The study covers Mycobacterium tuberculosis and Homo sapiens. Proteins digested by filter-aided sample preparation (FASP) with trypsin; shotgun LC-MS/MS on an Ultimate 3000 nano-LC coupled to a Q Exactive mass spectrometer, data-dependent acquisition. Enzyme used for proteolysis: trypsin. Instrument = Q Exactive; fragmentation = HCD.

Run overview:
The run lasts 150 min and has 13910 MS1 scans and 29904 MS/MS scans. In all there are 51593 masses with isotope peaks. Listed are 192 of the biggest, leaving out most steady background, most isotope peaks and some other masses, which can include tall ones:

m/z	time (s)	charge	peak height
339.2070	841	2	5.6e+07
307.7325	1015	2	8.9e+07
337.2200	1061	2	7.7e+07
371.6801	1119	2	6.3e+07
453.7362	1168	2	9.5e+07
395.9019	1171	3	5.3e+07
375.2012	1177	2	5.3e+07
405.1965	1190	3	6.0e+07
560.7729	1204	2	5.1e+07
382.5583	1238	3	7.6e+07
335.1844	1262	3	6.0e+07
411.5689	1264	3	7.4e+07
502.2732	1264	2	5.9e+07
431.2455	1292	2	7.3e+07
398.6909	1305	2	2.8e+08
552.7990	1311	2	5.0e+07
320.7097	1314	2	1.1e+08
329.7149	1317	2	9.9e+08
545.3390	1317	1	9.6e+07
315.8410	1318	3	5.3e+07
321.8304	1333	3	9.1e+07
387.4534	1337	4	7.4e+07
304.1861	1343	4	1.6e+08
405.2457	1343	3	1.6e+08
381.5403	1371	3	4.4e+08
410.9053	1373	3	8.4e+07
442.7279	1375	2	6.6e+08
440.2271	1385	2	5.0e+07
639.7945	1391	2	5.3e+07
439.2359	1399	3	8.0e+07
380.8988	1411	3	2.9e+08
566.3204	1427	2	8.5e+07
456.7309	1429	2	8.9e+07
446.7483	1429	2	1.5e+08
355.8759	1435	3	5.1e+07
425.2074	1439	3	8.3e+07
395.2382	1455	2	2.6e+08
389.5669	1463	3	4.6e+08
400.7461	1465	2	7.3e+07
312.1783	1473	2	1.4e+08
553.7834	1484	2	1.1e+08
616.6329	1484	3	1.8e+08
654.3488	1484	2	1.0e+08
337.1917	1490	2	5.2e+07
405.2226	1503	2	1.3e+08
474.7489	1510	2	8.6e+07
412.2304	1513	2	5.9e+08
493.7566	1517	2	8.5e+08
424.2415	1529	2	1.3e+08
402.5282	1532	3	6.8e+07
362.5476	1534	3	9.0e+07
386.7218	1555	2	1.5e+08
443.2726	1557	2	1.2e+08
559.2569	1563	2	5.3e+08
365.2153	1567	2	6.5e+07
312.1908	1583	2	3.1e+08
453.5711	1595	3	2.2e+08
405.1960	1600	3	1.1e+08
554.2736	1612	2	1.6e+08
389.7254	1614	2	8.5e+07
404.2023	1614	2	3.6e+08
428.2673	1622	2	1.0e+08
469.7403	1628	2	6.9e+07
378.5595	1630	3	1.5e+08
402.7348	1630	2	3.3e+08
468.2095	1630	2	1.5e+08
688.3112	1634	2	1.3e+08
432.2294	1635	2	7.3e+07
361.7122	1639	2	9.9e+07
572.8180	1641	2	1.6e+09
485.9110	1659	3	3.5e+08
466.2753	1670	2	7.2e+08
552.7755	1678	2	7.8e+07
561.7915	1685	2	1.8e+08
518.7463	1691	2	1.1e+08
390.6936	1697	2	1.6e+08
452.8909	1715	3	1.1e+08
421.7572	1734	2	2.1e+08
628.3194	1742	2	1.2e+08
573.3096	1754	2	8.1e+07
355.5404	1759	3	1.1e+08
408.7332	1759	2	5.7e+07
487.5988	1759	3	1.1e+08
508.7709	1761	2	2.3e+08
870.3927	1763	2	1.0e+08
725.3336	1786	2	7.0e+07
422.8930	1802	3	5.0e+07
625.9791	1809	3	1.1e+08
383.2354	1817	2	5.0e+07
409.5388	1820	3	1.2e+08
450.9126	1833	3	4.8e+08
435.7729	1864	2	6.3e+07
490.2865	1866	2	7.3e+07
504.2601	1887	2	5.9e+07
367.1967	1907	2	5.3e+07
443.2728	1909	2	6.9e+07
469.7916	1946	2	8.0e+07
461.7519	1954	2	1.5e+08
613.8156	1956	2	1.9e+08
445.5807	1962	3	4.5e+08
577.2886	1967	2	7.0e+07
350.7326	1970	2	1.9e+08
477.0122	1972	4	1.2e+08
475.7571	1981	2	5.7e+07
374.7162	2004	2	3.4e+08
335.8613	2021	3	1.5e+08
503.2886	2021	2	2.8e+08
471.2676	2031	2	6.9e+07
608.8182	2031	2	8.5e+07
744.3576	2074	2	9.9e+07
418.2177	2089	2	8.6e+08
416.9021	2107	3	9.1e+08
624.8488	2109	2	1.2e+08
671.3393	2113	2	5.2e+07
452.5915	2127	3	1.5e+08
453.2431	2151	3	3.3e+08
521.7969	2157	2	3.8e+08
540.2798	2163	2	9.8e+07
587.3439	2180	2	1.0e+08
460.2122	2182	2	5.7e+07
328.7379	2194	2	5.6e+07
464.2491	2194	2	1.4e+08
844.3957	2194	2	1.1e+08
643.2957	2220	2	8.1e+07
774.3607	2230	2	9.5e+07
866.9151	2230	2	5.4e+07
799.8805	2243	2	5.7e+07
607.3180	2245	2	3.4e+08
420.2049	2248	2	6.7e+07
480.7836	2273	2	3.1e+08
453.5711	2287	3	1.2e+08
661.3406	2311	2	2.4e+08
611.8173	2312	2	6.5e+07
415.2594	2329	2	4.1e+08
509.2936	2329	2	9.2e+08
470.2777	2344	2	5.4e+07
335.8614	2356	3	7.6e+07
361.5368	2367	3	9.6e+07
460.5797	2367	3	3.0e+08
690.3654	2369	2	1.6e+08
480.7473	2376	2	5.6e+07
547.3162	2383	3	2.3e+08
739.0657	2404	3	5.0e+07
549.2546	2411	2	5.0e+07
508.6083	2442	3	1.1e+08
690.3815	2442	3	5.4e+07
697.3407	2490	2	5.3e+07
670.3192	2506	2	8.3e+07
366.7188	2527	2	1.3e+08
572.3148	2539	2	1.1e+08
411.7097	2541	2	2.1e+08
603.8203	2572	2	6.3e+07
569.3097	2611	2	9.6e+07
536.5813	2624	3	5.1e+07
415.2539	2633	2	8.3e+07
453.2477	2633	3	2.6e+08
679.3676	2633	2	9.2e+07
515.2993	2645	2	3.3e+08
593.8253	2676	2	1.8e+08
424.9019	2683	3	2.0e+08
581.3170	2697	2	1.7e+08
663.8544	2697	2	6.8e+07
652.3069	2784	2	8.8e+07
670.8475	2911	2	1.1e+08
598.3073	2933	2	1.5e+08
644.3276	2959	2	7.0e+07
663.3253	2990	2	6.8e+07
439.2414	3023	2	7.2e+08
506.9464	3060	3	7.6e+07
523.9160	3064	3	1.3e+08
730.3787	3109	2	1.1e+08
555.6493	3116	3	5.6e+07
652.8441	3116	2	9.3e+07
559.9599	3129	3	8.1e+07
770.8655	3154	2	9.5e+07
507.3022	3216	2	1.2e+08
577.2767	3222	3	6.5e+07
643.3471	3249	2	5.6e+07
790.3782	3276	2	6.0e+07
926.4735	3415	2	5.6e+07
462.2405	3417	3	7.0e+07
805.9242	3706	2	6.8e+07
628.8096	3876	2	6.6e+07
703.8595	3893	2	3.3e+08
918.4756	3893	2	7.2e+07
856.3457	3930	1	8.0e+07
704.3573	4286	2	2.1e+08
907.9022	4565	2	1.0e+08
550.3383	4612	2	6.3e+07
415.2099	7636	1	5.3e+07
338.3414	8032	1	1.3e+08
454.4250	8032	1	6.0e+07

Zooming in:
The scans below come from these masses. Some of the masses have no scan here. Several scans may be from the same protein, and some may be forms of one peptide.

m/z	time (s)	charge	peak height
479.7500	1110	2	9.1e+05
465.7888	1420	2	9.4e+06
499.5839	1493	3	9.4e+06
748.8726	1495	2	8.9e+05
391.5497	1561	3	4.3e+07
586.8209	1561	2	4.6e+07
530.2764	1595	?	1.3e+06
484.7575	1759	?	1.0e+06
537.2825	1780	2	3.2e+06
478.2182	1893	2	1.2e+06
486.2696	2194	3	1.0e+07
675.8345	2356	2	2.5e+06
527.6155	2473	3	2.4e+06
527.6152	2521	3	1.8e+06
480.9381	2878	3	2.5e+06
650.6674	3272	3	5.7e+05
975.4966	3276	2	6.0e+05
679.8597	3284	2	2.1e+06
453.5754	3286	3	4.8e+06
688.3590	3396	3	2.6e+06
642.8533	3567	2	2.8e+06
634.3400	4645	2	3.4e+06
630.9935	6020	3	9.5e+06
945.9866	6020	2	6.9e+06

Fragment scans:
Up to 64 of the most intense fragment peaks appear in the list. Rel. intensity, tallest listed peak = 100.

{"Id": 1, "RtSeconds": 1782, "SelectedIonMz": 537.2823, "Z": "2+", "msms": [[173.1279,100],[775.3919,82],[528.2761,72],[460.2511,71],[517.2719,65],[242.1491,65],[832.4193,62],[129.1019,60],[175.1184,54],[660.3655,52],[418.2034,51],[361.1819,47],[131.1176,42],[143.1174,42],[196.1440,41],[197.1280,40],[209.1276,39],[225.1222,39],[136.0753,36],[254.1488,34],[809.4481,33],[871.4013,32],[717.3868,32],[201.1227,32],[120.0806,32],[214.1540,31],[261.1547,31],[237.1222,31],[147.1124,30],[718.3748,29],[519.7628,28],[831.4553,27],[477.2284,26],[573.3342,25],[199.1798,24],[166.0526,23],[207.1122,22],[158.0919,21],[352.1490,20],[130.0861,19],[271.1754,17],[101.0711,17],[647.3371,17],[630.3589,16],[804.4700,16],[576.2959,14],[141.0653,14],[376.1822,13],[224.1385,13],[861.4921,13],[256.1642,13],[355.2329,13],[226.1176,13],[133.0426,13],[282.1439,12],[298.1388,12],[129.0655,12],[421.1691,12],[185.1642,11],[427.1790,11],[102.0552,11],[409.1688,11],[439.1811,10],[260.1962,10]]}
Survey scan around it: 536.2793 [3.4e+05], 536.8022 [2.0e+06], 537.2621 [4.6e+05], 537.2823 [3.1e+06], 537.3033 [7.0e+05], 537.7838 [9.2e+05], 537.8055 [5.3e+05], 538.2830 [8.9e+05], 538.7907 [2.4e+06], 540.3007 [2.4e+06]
Peak annotations:
mz,ion
175.1184,y1 +R
361.1819,y2 +E[+57.0215]
418.2034,y3 +G
517.2719,y4 +V
630.3589,y5 +I
717.3868,y6 +S
832.4193,y7 +D
242.1491,b2 +QL
158.0919,y1-NH3
224.1385,b2-H2O
225.1222,b2-NH3
427.1790,b4-NH3
101.0711,a1
214.1540,a2
528.2761,precursor-H2O²⁺
Candidate: QLDSIVGE[+57.0215]R (tentative, 40%); alternatively QLD[+57.0215]SIVGER (speculative, 30%); alternatively other (speculative, 30%)
From: Keratin, type II cytoskeletal 6C (KRT6C, P48668) (or a close relative), a common contaminant, if the peptide is right

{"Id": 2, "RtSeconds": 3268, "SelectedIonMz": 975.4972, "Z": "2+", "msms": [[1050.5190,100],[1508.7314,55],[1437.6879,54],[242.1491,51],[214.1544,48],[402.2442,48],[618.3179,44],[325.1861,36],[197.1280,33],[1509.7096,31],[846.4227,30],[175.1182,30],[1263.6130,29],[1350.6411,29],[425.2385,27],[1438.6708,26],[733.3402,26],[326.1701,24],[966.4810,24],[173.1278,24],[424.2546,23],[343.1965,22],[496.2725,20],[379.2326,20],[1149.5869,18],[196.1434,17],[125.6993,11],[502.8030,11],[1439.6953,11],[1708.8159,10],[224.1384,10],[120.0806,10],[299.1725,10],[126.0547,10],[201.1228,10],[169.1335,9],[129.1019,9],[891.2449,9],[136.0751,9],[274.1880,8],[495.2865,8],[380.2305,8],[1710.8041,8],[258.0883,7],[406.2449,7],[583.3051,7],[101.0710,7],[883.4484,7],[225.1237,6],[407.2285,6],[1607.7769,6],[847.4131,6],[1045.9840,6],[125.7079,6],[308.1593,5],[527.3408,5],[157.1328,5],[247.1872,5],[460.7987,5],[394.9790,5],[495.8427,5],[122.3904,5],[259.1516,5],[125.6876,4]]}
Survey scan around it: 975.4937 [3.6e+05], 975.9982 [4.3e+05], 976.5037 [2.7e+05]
Peak annotations:
mz,ion
175.1182,y1 +R
274.1880,y2 +V
402.2442,y3 +Q
618.3179,y5 +TD
733.3402,y6 +D
846.4227,y7 +I
1050.5190,y9 +GF
1149.5869,y10 +V
1263.6130,y11 +N
1350.6411,y12 +S
1437.6879,y13 +S
1508.7314,y14 +A
1607.7769,y15 +V
242.1491,b2 +QL
343.1965,b3 +T
224.1384,b2-H2O
225.1237,b2-NH3
325.1861,b3-H2O
326.1701,b3-NH3
424.2546,b4-H2O
425.2385,b4-NH3
495.2865,b5-H2O
496.2725,b5-NH3
583.3051,b6-NH3
883.4484,b9-NH3
101.0710,a1
214.1544,a2
966.4810,precursor-H2O²⁺
173.1278,int. TV-CO
201.1228,int. TV
120.0806,imm F
Candidate: QLTVASSNVGFIDTDQVR (firm, 99%)
From: BPI fold-containing family B member 2 (BPIFB2, Q8N4F0)

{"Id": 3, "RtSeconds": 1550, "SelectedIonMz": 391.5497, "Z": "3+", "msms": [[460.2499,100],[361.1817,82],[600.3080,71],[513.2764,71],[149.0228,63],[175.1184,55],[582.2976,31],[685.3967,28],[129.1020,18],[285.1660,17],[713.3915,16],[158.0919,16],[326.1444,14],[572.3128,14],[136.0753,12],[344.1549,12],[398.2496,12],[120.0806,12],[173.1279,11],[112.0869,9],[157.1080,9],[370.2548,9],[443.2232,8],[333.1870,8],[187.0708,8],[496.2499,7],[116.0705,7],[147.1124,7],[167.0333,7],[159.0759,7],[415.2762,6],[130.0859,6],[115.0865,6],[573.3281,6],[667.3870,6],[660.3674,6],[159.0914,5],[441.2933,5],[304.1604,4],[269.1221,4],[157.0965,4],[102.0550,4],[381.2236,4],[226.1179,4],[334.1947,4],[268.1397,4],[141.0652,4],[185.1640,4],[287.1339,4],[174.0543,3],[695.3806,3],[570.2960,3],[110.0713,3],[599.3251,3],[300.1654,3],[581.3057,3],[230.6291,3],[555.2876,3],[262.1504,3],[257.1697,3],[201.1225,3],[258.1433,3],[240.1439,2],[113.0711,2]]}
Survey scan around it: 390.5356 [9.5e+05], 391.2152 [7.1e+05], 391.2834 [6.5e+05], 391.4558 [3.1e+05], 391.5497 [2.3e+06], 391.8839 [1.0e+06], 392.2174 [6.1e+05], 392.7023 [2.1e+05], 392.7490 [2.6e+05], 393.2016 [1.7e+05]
Peak annotations:
mz,ion
175.1184,y1 +R
304.1604,y2 +E
361.1817,y3 +G
460.2499,y4 +V
230.6291,y4²⁺
573.3281,y5 +I
660.3674,y6 +S
285.1660,b2 +RQ
398.2496,b3 +L
513.2764,b4 +D
600.3080,b5 +S
713.3915,b6 +I
157.1080,y1-H2O
158.0919,y1-NH3
287.1339,y2-NH3
344.1549,y3-NH3
443.2232,y4-NH3
268.1397,b2-NH3
381.2236,b3-NH3
496.2499,b4-NH3
582.2976,b5-H2O
695.3806,b6-H2O
257.1697,a2
370.2548,a3
572.3128,a5
685.3967,a6
129.1020,int. VG-CO
157.0965,int. VG
159.0759,int. GE-CO
173.1279,int. SI-CO
187.0708,int. GE
201.1225,int. SI
102.0550,imm E
112.0869,imm R-NH3
Candidate: RQLDSIVGER (firm, 99%)
From: Keratin, type II cytoskeletal 6C (KRT6C, P48668) (or a close relative), a common contaminant

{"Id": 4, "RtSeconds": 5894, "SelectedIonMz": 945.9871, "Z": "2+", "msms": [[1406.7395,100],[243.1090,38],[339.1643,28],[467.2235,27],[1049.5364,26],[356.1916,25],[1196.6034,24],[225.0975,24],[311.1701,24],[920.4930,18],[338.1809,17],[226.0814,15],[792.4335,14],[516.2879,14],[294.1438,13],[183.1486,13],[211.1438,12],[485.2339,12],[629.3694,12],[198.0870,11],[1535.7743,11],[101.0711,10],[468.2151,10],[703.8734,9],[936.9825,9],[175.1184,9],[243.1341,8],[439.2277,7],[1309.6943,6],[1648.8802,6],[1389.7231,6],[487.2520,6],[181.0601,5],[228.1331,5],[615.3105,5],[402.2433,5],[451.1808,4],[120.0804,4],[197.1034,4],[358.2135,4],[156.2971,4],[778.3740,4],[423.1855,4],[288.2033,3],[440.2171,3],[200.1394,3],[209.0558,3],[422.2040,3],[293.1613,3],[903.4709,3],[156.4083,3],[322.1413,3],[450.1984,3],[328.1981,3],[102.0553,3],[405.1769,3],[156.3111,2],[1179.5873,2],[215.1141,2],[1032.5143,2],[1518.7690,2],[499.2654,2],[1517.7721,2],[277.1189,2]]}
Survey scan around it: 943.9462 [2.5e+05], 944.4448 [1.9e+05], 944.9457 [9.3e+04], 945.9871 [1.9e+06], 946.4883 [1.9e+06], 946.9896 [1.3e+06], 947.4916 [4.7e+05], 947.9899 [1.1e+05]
Peak annotations:
mz,ion
175.1184,y1 +R
288.2033,y2 +L
402.2433,y3 +N
516.2879,y4 +N
629.3694,y5 +I
792.4335,y6 +Y
920.4930,y7 +Q
1049.5364,y8 +E
1196.6034,y9 +F
1309.6943,y10 +L
1406.7395,y11 +P
703.8734,y11²⁺
1535.7743,y12 +E
1648.8802,y13 +L
243.1090,b2 +QN
356.1916,b3 +L
485.2339,b4 +E
499.2654,y4-NH3
903.4709,y7-NH3
1032.5143,y8-NH3
1179.5873,y9-NH3
1389.7231,y11-NH3
1517.7721,y12-H2O
225.0975,b2-H2O
226.0814,b2-NH3
338.1809,b3-H2O
339.1643,b3-NH3
467.2235,b4-H2O
101.0711,a1
215.1141,a2
328.1981,a3
936.9825,precursor-H2O²⁺
183.1486,int. PL-CO
200.1394,int. NL-CO
211.1438,int. PL
228.1331,int. NL
243.1341,int. LE
277.1189,int. FE
358.2135,int. PLF
405.1769,int. FEQ
487.2520,int. EPLF
615.3105,int. PLFEQ
778.3740,int. PLFEQY
102.0553,imm E
120.0804,imm F
1518.7690,y12-H2O M+1
Candidate: QNLEPLFEQYINNLR (firm, 99%)
From: Keratin, type II cytoskeletal 6C (KRT6C, P48668) (or a close relative), a common contaminant

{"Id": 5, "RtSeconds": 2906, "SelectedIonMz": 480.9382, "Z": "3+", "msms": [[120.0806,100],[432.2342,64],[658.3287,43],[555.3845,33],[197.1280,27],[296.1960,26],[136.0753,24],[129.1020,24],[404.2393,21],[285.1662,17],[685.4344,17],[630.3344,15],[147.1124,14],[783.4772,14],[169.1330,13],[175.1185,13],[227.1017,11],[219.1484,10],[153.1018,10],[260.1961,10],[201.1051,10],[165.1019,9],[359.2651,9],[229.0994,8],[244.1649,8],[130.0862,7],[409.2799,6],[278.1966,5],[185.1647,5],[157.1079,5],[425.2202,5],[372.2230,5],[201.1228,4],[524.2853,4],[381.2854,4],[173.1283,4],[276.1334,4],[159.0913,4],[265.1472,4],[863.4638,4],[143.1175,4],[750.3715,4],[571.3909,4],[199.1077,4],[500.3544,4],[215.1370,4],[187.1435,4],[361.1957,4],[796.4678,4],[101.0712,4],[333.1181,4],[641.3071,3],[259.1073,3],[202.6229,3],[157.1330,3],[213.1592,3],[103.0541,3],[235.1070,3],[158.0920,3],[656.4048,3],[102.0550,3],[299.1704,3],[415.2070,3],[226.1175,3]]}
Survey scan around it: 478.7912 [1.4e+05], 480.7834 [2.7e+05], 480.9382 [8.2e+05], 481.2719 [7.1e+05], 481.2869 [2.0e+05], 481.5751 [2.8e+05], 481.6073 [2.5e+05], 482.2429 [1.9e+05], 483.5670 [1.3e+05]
Peak annotations:
mz,ion
147.1124,y1 +K
260.1961,y2 +L
359.2651,y3 +V
555.3845,y5 +PV
278.1966,y5²⁺
783.4772,y7 +PM
285.1662,b2 +RQ
432.2342,b3 +F
265.1472,b4²⁺ +P
658.3287,b5 +E
129.1020,y1-H2O
130.0862,y1-NH3
415.2070,b3-NH3
641.3071,b5-NH3
404.2393,a3
630.3344,a5
169.1330,int. PV-CO
185.1647,int. VL-CO
197.1280,int. PV
199.1077,int. PE-CO
201.1051,int. PM-CO
213.1592,int. VL
227.1017,int. PE
229.0994,int. PM
276.1334,int. QF
296.1960,int. PVV
409.2799,int. PVVL
425.2202,int. PMPV
524.2853,int. PMPVV
101.0712,imm Q
102.0550,imm E
120.0806,imm F
Candidate: RQFPEPMPVVLK (firm, 99%)
From: BPI fold-containing family B member 2 (BPIFB2, Q8N4F0)

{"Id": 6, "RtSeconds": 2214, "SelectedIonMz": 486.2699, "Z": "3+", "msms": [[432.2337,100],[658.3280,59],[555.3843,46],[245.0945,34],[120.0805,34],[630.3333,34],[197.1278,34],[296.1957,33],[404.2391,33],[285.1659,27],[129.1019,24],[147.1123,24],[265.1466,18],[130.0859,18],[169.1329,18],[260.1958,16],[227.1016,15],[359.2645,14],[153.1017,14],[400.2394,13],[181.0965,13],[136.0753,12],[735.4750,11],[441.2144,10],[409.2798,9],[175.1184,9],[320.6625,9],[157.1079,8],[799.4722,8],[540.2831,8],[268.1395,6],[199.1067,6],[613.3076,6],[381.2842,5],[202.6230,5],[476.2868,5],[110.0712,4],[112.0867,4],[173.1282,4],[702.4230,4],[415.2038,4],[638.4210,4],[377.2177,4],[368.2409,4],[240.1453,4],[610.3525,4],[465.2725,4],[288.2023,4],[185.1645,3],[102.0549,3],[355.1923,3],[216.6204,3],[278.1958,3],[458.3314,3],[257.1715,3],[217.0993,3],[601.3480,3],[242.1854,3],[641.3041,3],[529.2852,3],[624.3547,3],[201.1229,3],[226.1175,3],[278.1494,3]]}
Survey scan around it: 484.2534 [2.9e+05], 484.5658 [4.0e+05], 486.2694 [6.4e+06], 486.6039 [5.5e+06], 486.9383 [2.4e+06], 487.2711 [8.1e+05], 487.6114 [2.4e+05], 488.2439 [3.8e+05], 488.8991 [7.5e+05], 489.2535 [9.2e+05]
Relative to scan 5, the neutral mass is about 16.00 Da heavier. The peaks in common include that scan's b3, b4²⁺, b5, y1, y2, y3, y5 and y5²⁺. Shifted by that mass: scan 5's y7 to 799.4722.
Peak annotations:
mz,ion
147.1123,y1 +K
260.1958,y2 +L
359.2645,y3 +V
458.3314,y4 +V
555.3843,y5 +P
278.1958,y5²⁺
702.4230,y6 +M[+15.9949]
799.4722,y7 +P
400.2394,y7²⁺
285.1659,b2 +RQ
432.2337,b3 +F
216.6204,b3²⁺
529.2852,b4 +P
265.1466,b4²⁺
658.3280,b5 +E
129.1019,y1-H2O
130.0859,y1-NH3
242.1854,y2-H2O
638.4210,y6-CH4SO
735.4750,y7-CH4SO
368.2409,y7-CH4SO²⁺
268.1395,b2-NH3
415.2038,b3-NH3
641.3041,b5-NH3
320.6625,b5-H2O²⁺
257.1715,a2
404.2391,a3
630.3333,a5
169.1329,int. PV-CO
197.1278,int. PV
199.1067,int. PE-CO
217.0993,int. PM[+15.9949]-CO
227.1016,int. PE
245.0945,int. PM[+15.9949]
296.1957,int. PVV
409.2798,int. PVVL
441.2144,int. PM[+15.9949]PV
540.2831,int. PM[+15.9949]PVV
102.0549,imm E
112.0867,imm R-NH3
120.0805,imm F
Candidate: RQFPEPM[+15.9949]PVVLK (firm, 98%)
From: BPI fold-containing family B member 2 (BPIFB2, Q8N4F0)

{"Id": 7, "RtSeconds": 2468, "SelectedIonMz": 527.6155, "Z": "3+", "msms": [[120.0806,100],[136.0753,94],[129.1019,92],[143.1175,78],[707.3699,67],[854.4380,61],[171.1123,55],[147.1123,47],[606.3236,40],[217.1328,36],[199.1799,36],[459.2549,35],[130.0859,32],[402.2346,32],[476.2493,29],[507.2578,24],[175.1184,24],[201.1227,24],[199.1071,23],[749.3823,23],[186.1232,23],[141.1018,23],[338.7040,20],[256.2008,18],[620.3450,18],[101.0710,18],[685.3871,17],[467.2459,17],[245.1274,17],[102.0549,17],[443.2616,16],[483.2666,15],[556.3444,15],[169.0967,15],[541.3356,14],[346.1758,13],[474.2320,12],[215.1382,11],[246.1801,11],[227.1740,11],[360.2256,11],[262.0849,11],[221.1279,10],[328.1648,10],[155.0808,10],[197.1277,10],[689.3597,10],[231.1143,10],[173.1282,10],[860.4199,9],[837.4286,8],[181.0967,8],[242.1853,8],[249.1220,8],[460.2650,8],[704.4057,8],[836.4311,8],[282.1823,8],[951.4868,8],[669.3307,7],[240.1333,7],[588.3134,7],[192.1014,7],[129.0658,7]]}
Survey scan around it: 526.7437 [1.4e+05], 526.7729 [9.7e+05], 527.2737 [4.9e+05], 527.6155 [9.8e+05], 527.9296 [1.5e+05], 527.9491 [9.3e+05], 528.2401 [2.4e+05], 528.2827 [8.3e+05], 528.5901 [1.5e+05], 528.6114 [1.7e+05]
Peak annotations:
mz,ion
147.1123,y1 +K
246.1801,y2 +V
360.2256,y3 +N
507.2578,y4 +M[+15.9949]
620.3450,y5 +L
749.3823,y6 +E
171.1123,b1 +[+57.0215]-L
541.3356,b4 +LKE
129.1019,y1-H2O
130.0859,y1-NH3
443.2616,y4-CH4SO
556.3444,y5-CH4SO
685.3871,y6-CH4SO
860.4199,y7-NH3
143.1175,a1
256.2008,a2
101.0710,imm Q
102.0549,imm E
136.0753,imm Y
Candidate: [+57.0215]-LLKEYQELM[+15.9949]NVK (tentative, 60%); alternatively LLKE[+57.0215]YQELM[+15.9949]NVK (speculative, 10%); alternatively LLK[+57.0215]EYQELM[+15.9949]NVK (speculative, 5%); alternatively other (speculative, 25%)
From: Keratin, type II cytoskeletal 6C (KRT6C, P48668) (or a close relative), a common contaminant, if the peptide is right

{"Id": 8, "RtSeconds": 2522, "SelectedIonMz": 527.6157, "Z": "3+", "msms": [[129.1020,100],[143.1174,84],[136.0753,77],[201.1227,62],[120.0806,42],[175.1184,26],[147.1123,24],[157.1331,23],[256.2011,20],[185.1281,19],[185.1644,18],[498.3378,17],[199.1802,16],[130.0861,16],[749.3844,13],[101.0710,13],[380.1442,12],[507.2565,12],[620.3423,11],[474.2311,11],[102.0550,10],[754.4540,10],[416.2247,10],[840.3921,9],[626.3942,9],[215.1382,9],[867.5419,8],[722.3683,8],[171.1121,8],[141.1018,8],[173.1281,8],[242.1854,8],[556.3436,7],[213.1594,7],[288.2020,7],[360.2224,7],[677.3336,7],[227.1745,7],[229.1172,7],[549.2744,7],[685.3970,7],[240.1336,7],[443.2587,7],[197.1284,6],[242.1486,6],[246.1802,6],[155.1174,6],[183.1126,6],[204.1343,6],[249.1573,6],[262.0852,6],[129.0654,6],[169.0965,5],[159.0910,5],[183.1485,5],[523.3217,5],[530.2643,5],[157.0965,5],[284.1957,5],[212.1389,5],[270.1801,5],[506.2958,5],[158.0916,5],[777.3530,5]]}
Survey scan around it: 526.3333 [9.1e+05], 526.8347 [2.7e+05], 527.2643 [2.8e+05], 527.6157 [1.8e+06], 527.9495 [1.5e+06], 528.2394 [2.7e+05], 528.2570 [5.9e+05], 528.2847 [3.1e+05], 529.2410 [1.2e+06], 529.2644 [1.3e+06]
Peak annotations:
mz,ion
147.1123,y1 +K
246.1802,y2 +V
360.2224,y3 +N
507.2565,y4 +M[+15.9949]
620.3423,y5 +L
749.3844,y6 +E
171.1121,b1 +[+57.0215]-L
284.1957,b2 +L
129.1020,y1-H2O
130.0861,y1-NH3
443.2587,y4-CH4SO
556.3436,y5-CH4SO
523.3217,b4-H2O
143.1174,a1
256.2011,a2
101.0710,imm Q
102.0550,imm E
136.0753,imm Y
Candidate: [+57.0215]-LLKEYQELM[+15.9949]NVK (fair, 65%); alternatively LLKE[+57.0215]YQELM[+15.9949]NVK (speculative, 5%); alternatively other (speculative, 30%)
From: Keratin, type II cytoskeletal 6C (KRT6C, P48668) (or a close relative), a common contaminant, if the peptide is right

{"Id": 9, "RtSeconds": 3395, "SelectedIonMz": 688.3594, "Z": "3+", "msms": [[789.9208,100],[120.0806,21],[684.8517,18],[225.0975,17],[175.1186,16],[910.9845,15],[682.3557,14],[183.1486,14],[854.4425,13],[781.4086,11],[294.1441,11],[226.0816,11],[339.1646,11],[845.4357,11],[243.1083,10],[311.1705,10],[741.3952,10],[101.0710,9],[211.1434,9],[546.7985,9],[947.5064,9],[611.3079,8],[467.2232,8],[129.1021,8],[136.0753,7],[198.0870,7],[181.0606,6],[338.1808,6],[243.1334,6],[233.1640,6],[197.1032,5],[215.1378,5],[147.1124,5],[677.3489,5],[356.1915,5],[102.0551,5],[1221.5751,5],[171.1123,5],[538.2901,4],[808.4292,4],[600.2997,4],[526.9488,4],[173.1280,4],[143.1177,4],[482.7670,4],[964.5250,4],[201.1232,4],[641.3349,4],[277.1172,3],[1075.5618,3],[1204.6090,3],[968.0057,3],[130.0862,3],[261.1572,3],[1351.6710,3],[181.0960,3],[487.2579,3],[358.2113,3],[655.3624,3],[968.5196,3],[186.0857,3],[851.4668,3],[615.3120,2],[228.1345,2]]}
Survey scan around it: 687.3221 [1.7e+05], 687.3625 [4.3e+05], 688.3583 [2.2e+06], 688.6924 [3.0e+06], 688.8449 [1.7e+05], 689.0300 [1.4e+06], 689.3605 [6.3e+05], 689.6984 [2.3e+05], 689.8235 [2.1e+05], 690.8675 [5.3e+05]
Peak annotations: none
Candidate: unidentified

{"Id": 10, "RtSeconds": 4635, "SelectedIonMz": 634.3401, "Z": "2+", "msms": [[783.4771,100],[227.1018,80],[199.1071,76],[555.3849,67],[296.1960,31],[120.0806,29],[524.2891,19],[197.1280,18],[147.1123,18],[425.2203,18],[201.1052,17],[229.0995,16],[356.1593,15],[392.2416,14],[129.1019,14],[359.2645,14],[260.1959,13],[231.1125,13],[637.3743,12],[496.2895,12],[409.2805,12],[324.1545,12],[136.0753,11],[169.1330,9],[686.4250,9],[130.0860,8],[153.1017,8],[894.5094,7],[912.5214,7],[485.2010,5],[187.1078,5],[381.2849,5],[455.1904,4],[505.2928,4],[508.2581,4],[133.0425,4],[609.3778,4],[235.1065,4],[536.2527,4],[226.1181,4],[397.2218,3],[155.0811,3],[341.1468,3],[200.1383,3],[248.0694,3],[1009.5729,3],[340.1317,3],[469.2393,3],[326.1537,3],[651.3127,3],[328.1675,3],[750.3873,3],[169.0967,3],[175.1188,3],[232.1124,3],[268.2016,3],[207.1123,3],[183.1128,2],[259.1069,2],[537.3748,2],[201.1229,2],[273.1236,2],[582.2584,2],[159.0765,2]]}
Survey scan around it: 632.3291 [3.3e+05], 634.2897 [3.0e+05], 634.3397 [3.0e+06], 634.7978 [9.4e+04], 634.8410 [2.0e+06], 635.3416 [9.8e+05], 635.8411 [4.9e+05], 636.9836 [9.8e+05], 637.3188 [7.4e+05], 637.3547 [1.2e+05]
Compared with scan 5, the neutral mass is about 173.13 Da lighter. Recurring here: that scan's y1, y2, y3, y5 and y7. Moved by the same mass: scan 5's b3 to 259.1069 (b2 here), b5 to 485.2010 (b4 here).
Peak annotations:
mz,ion
147.1123,y1 +K
260.1959,y2 +L
359.2645,y3 +V
555.3849,y5 +PV
686.4250,y6 +M
783.4771,y7 +P
392.2416,y7²⁺
912.5214,y8 +E
1009.5729,y9 +P
505.2928,y9²⁺
259.1069,b2 +[-17.0265]-QF
356.1593,b3 +P
485.2010,b4 +E
582.2584,b5 +P
129.1019,y1-H2O
130.0860,y1-NH3
894.5094,y8-H2O
496.2895,y9-H2O²⁺
231.1125,a2
328.1675,a3
169.1330,int. PV-CO
197.1280,int. PV
199.1071,int. PE-CO
201.1052,int. PM-CO
227.1018,int. PE
229.0995,int. PM
296.1960,int. PVV
324.1545,int. PEP
326.1537,int. PMP
409.2805,int. PVVL
425.2203,int. PMPV
524.2891,int. PMPVV
637.3743,int. PMPVVL
651.3127,int. PEPMPV
120.0806,imm F
Candidate: [-17.0265]-QFPEPMPVVLK (firm, 99%)
From: BPI fold-containing family B member 2 (BPIFB2, Q8N4F0)

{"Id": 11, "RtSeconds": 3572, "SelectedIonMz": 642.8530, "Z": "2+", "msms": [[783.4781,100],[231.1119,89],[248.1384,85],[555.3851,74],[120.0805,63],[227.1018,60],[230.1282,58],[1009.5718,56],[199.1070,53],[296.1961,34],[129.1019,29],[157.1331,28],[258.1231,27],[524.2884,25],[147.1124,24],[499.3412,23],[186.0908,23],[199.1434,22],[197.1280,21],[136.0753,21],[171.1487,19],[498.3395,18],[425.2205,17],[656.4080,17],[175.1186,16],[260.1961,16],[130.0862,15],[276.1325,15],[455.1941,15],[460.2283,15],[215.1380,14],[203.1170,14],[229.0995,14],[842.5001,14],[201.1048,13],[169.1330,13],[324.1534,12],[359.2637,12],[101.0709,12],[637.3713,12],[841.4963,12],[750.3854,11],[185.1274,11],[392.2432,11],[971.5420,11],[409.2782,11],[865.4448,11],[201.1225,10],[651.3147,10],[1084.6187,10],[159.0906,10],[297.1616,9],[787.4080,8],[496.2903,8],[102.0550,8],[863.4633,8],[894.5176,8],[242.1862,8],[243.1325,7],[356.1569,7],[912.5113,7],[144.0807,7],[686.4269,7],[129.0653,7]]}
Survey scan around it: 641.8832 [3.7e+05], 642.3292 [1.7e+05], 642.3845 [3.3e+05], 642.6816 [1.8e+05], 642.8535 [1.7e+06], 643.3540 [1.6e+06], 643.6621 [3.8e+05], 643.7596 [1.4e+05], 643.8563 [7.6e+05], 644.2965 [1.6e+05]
Relative to scan 10, this peptide measures about 17.03 Da heavier. Recurring here: scan 10's y2, y3, y5, y6, y7, y7²⁺, y8 and y9. Shifted by that mass: that scan's b2 to 276.1325.
Peak annotations:
mz,ion
147.1124,y1 +K
260.1961,y2 +L
359.2637,y3 +V
555.3851,y5 +PV
686.4269,y6 +M
783.4781,y7 +P
392.2432,y7²⁺
912.5113,y8 +E
1009.5718,y9 +P
276.1325,b2 +QF
129.1019,y1-H2O
130.0862,y1-NH3
242.1862,y2-H2O
894.5176,y8-H2O
258.1231,b2-H2O
356.1569,b3-NH3
101.0709,a1
248.1384,a2
296.1961,int. PVV
324.1534,int. PEP
409.2782,int. PVVL
425.2205,int. PMPV
455.1941,int. PEPM
524.2884,int. PMPVV
637.3713,int. PMPVVL
651.3147,int. PEPMPV
102.0550,imm E
120.0805,imm F
Candidate: QFPEPMPVVLK (firm, 99%)
From: BPI fold-containing family B member 2 (BPIFB2, Q8N4F0)

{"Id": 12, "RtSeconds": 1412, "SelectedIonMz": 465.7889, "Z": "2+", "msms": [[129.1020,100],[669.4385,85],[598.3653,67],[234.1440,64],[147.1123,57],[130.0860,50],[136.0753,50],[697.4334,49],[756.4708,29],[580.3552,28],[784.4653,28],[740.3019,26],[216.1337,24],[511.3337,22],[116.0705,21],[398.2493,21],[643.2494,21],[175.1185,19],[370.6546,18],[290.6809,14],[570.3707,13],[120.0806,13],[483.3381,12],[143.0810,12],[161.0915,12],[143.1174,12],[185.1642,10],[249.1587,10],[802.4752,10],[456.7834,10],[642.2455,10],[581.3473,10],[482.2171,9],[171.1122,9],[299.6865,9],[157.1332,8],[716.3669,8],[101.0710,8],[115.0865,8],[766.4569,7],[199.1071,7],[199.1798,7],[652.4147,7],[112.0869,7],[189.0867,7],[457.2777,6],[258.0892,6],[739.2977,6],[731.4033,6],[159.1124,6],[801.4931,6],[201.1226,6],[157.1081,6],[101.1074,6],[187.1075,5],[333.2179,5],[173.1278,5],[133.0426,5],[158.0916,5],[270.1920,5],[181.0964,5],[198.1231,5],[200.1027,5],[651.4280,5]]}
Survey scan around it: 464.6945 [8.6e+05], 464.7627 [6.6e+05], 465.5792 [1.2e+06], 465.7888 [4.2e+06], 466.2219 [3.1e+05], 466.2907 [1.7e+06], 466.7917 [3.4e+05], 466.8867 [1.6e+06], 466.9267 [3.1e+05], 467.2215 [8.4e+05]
Peak annotations:
mz,ion
147.1123,y1 +K
234.1440,y2 +S
270.1920,b2 +RL
398.2493,b3 +Q
511.3337,b4 +L
598.3653,b5 +S
299.6865,b5²⁺
697.4334,b6 +V
784.4653,b7 +S
129.1020,y1-H2O
130.0860,y1-NH3
216.1337,y2-H2O
580.3552,b5-H2O
290.6809,b5-H2O²⁺
766.4569,b7-H2O
483.3381,a4
570.3707,a5
669.4385,a6
756.4708,a7
456.7834,precursor-H2O²⁺
457.2777,precursor-NH3²⁺
159.1124,int. SV-CO
173.1278,int. LS-CO
187.1075,int. SV
201.1226,int. LS
101.0710,imm Q
101.1074,imm K
112.0869,imm R-NH3
Candidate: RLQLSVSK (firm, 99%)
From: BPI fold-containing family B member 2 (BPIFB2, Q8N4F0)

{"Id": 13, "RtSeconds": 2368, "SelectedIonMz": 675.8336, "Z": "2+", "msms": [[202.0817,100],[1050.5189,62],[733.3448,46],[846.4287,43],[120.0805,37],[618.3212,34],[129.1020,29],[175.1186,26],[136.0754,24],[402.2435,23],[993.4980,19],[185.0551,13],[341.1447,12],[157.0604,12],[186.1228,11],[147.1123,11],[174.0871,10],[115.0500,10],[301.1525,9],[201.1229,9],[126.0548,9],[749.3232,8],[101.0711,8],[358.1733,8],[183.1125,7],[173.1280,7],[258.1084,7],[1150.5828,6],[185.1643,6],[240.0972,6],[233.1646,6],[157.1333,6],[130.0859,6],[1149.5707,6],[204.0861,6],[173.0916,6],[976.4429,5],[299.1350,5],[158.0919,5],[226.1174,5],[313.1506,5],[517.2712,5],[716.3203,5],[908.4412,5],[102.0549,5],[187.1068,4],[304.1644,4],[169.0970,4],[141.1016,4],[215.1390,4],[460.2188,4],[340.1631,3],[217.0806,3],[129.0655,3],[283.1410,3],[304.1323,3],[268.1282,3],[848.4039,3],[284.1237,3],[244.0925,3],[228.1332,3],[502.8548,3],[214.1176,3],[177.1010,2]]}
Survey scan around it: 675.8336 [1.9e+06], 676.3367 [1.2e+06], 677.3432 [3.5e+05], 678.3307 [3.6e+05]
Compared with scan 2, this peptide measures about 599.33 Da lighter. Recurring here: scan 2's y1, y3, y7 and y9.
Peak annotations:
mz,ion
175.1186,y1 +R
402.2435,y3 +QV
517.2712,y4 +D
846.4287,y7 +IDT
993.4980,y8 +F
1050.5189,y9 +G
202.0817,b2 +SN
301.1525,b3 +V
358.1733,b4 +G
618.3212,b6 +FI
733.3448,b7 +D
158.0919,y1-NH3
185.0551,b2-NH3
283.1410,b3-H2O
284.1237,b3-NH3
340.1631,b4-H2O
341.1447,b4-NH3
716.3203,b7-NH3
174.0871,a2
186.1228,int. NV-CO
214.1176,int. NV
217.0806,int. DT
228.1332,int. QV
244.0925,int. DQ
304.1644,int. VGF
101.0711,imm Q
120.0805,imm F
Candidate: SNVGFIDTDQVR (firm, 99%)
From: BPI fold-containing family B member 2 (BPIFB2, Q8N4F0)

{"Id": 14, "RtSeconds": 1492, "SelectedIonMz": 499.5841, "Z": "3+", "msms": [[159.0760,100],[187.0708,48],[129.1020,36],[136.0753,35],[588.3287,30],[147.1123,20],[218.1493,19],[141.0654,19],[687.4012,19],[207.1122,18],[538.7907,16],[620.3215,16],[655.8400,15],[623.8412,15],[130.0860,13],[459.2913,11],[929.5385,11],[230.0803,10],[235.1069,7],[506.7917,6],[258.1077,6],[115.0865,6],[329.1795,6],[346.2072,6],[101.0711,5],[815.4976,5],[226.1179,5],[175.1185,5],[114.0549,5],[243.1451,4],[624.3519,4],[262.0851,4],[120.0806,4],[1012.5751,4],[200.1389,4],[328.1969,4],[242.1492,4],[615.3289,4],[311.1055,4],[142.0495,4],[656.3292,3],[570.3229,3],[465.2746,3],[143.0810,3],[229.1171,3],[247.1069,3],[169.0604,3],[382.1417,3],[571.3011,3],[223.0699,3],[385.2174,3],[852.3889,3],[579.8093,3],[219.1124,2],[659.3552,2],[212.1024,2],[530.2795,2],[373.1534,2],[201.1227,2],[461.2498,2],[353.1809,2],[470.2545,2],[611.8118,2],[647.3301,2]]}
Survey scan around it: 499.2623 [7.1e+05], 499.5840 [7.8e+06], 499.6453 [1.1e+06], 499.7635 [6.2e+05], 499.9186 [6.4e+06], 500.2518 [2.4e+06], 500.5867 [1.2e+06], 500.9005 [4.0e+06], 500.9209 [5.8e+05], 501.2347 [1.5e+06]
Peak annotations:
mz,ion
147.1123,y1 +K
218.1493,y2 +A
346.2072,y3 +Q
459.2913,y4 +L
588.3287,y5 +E
687.4012,y6 +V
815.4976,y7 +K
929.5385,y8 +N
465.2746,y8²⁺
538.7907,y9²⁺ +M[+15.9949]
620.3215,y10²⁺ +Y
655.8400,y11²⁺ +A
187.0708,b2 +DA
258.1077,b3 +A
129.1020,y1-H2O
130.0860,y1-NH3
200.1389,y2-H2O
201.1227,y2-NH3
328.1969,y3-H2O
329.1795,y3-NH3
570.3229,y5-H2O
571.3011,y5-NH3
1012.5751,y9-CH4SO
506.7917,y9-CH4SO²⁺
530.2795,y9-NH3²⁺
611.8118,y10-NH3²⁺
623.8412,y11-CH4SO²⁺
647.3301,y11-NH3²⁺
169.0604,b2-H2O
159.0760,a2
115.0865,int. AA-CO
143.0810,int. AA
207.1122,int. AY-CO
229.1171,int. VE
235.1069,int. AY
242.1492,int. LQ
243.1451,int. NK
262.0851,int. M[+15.9949]N
311.1055,int. YM[+15.9949]
382.1417,int. AYM[+15.9949]
101.0711,imm Q
136.0753,imm Y
Candidate: DAAYM[+15.9949]NKVELQAK (firm, 99%)
From: Keratin, type II cytoskeletal 6C (KRT6C, P48668) (or a close relative), a common contaminant

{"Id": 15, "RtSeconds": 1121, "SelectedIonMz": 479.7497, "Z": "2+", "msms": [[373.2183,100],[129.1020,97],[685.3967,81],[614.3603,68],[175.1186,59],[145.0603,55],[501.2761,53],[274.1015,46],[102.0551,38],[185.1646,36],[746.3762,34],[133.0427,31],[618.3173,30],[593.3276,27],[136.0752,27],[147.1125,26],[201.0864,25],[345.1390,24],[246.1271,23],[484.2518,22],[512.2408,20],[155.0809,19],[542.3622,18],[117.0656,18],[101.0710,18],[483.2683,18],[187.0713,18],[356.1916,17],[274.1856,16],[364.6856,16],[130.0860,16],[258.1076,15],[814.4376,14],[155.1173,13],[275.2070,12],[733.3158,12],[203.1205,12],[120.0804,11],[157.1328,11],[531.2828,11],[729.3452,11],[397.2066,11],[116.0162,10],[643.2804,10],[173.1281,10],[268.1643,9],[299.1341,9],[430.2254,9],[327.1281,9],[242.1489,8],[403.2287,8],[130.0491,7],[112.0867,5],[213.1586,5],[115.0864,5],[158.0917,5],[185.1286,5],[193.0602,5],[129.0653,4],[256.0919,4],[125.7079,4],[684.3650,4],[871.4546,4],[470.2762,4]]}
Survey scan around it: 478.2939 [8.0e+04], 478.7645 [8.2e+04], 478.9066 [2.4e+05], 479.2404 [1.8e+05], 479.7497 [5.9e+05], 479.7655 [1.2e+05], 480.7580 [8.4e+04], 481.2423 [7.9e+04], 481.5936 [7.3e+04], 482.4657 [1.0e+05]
Peak annotations:
mz,ion
175.1186,y1 +R
373.2183,y3 +PT
501.2761,y4 +Q
614.3603,y5 +L
685.3967,y6 +A
814.4376,y7 +E
871.4546,y8 +G
145.0603,b2 +SG
274.1015,b3 +E
345.1390,b4 +A
158.0917,y1-NH3
356.1916,y3-NH3
483.2683,y4-H2O
484.2518,y4-NH3
256.0919,b3-H2O
327.1281,b4-H2O
117.0656,a2
157.1328,int. AL-CO
185.1286,int. AL
187.0713,int. GE
201.0864,int. EA
242.1489,int. LQ
258.1076,int. GEA
101.0710,imm Q
102.0551,imm E
112.0867,imm R-NH3
Candidate: SGEALQPTR (firm, 99%)
From: BPI fold-containing family B member 2 (BPIFB2, Q8N4F0)

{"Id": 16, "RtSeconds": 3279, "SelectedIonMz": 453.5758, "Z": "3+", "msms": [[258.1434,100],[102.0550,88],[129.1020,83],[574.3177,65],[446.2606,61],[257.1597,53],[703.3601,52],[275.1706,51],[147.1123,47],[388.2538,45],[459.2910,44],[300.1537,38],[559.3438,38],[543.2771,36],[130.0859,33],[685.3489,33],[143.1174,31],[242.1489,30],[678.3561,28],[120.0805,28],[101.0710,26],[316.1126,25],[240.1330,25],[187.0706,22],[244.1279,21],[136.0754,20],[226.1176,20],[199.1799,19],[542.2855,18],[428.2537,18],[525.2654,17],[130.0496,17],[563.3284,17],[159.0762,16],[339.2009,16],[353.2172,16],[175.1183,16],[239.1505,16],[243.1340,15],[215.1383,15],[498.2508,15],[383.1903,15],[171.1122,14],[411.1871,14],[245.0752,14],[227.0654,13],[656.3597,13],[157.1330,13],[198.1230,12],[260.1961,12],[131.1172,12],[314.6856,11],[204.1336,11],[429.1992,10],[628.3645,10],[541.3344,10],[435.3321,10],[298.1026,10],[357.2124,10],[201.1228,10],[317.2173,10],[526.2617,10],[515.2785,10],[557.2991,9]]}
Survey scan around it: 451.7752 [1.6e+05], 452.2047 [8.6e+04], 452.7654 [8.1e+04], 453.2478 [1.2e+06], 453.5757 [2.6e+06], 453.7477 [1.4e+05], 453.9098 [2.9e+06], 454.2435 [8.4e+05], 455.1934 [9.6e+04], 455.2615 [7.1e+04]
Peak annotations:
mz,ion
147.1123,y1 +K
275.1706,y2 +Q
388.2538,y3 +L
459.2910,y4 +A
574.3177,y5 +D
703.3601,y6 +E
244.1279,b2 +N[+0.9840]K
357.2124,b3 +L
543.2771,b5 +EG
656.3597,b6 +L
129.1020,y1-H2O
130.0859,y1-NH3
257.1597,y2-H2O
258.1434,y2-NH3
685.3489,y6-H2O
226.1176,b2-H2O
339.2009,b3-H2O
525.2654,b5-H2O
515.2785,a5
628.3645,a6
298.1026,int. EDA-H2O
300.1537,int. LEG
316.1126,int. EDA
429.1992,int. EGLE
101.0710,imm Q
102.0550,imm E
Candidate: N[+0.9840]KLEGLEDALQK (firm, 99%)
From: Keratin, type II cytoskeletal 6C (KRT6C, P48668) (or a close relative), a common contaminant

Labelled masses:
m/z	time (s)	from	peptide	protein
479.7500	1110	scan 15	SGEALQPTR	BPIFB2
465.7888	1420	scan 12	RLQLSVSK	BPIFB2
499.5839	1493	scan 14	DAAYM[+15.9949]NKVELQAK	KRT6C (or a close relative), a contaminant
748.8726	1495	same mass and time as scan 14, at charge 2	DAAYM[+15.9949]NKVELQAK	KRT6C (or a close relative), a contaminant
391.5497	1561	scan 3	RQLDSIVGER	KRT6C (or a close relative), a contaminant
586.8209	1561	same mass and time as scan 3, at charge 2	RQLDSIVGER	KRT6C (or a close relative), a contaminant
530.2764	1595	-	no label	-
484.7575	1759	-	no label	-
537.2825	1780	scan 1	QLDSIVGE[+57.0215]R (only a guess)	KRT6C (or a close relative), a contaminant, if the peptide is right
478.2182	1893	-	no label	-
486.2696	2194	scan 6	RQFPEPM[+15.9949]PVVLK	BPIFB2
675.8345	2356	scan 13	SNVGFIDTDQVR	BPIFB2
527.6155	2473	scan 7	[+57.0215]-LLKEYQELM[+15.9949]NVK (uncertain)	KRT6C (or a close relative), a contaminant, if the peptide is right
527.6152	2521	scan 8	[+57.0215]-LLKEYQELM[+15.9949]NVK (uncertain)	KRT6C (or a close relative), a contaminant, if the peptide is right
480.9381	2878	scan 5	RQFPEPMPVVLK	BPIFB2
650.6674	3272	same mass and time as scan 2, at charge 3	QLTVASSNVGFIDTDQVR	BPIFB2
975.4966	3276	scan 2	QLTVASSNVGFIDTDQVR	BPIFB2
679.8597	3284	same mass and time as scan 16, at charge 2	N[+0.9840]KLEGLEDALQK	KRT6C (or a close relative), a contaminant
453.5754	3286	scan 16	N[+0.9840]KLEGLEDALQK	KRT6C (or a close relative), a contaminant
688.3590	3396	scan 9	no label	-
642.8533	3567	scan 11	QFPEPMPVVLK	BPIFB2
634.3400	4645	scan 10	[-17.0265]-QFPEPMPVVLK	BPIFB2
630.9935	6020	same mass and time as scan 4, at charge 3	QNLEPLFEQYINNLR	KRT6C (or a close relative), a contaminant
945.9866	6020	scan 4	QNLEPLFEQYINNLR	KRT6C (or a close relative), a contaminant

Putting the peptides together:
- Scans 2, 5, 6, 10, 11, 12, 13 and 15: 6 peptides of BPI fold-containing family B member 2 (BPIFB2, Q8N4F0). These scans cover residues 60-68, 306-317, 365-372 and 386-403 of its 458 residues.
- Scans 3, 4, 14 and 16: 4 peptides of Keratin, type II cytoskeletal 6C (KRT6C, P48668), a common contaminant. These scans cover residues 208-232, 275-287 and 425-436 of its 564 residues. Each could also come from a close relative. Scans 1, 7 and 8 may belong here too.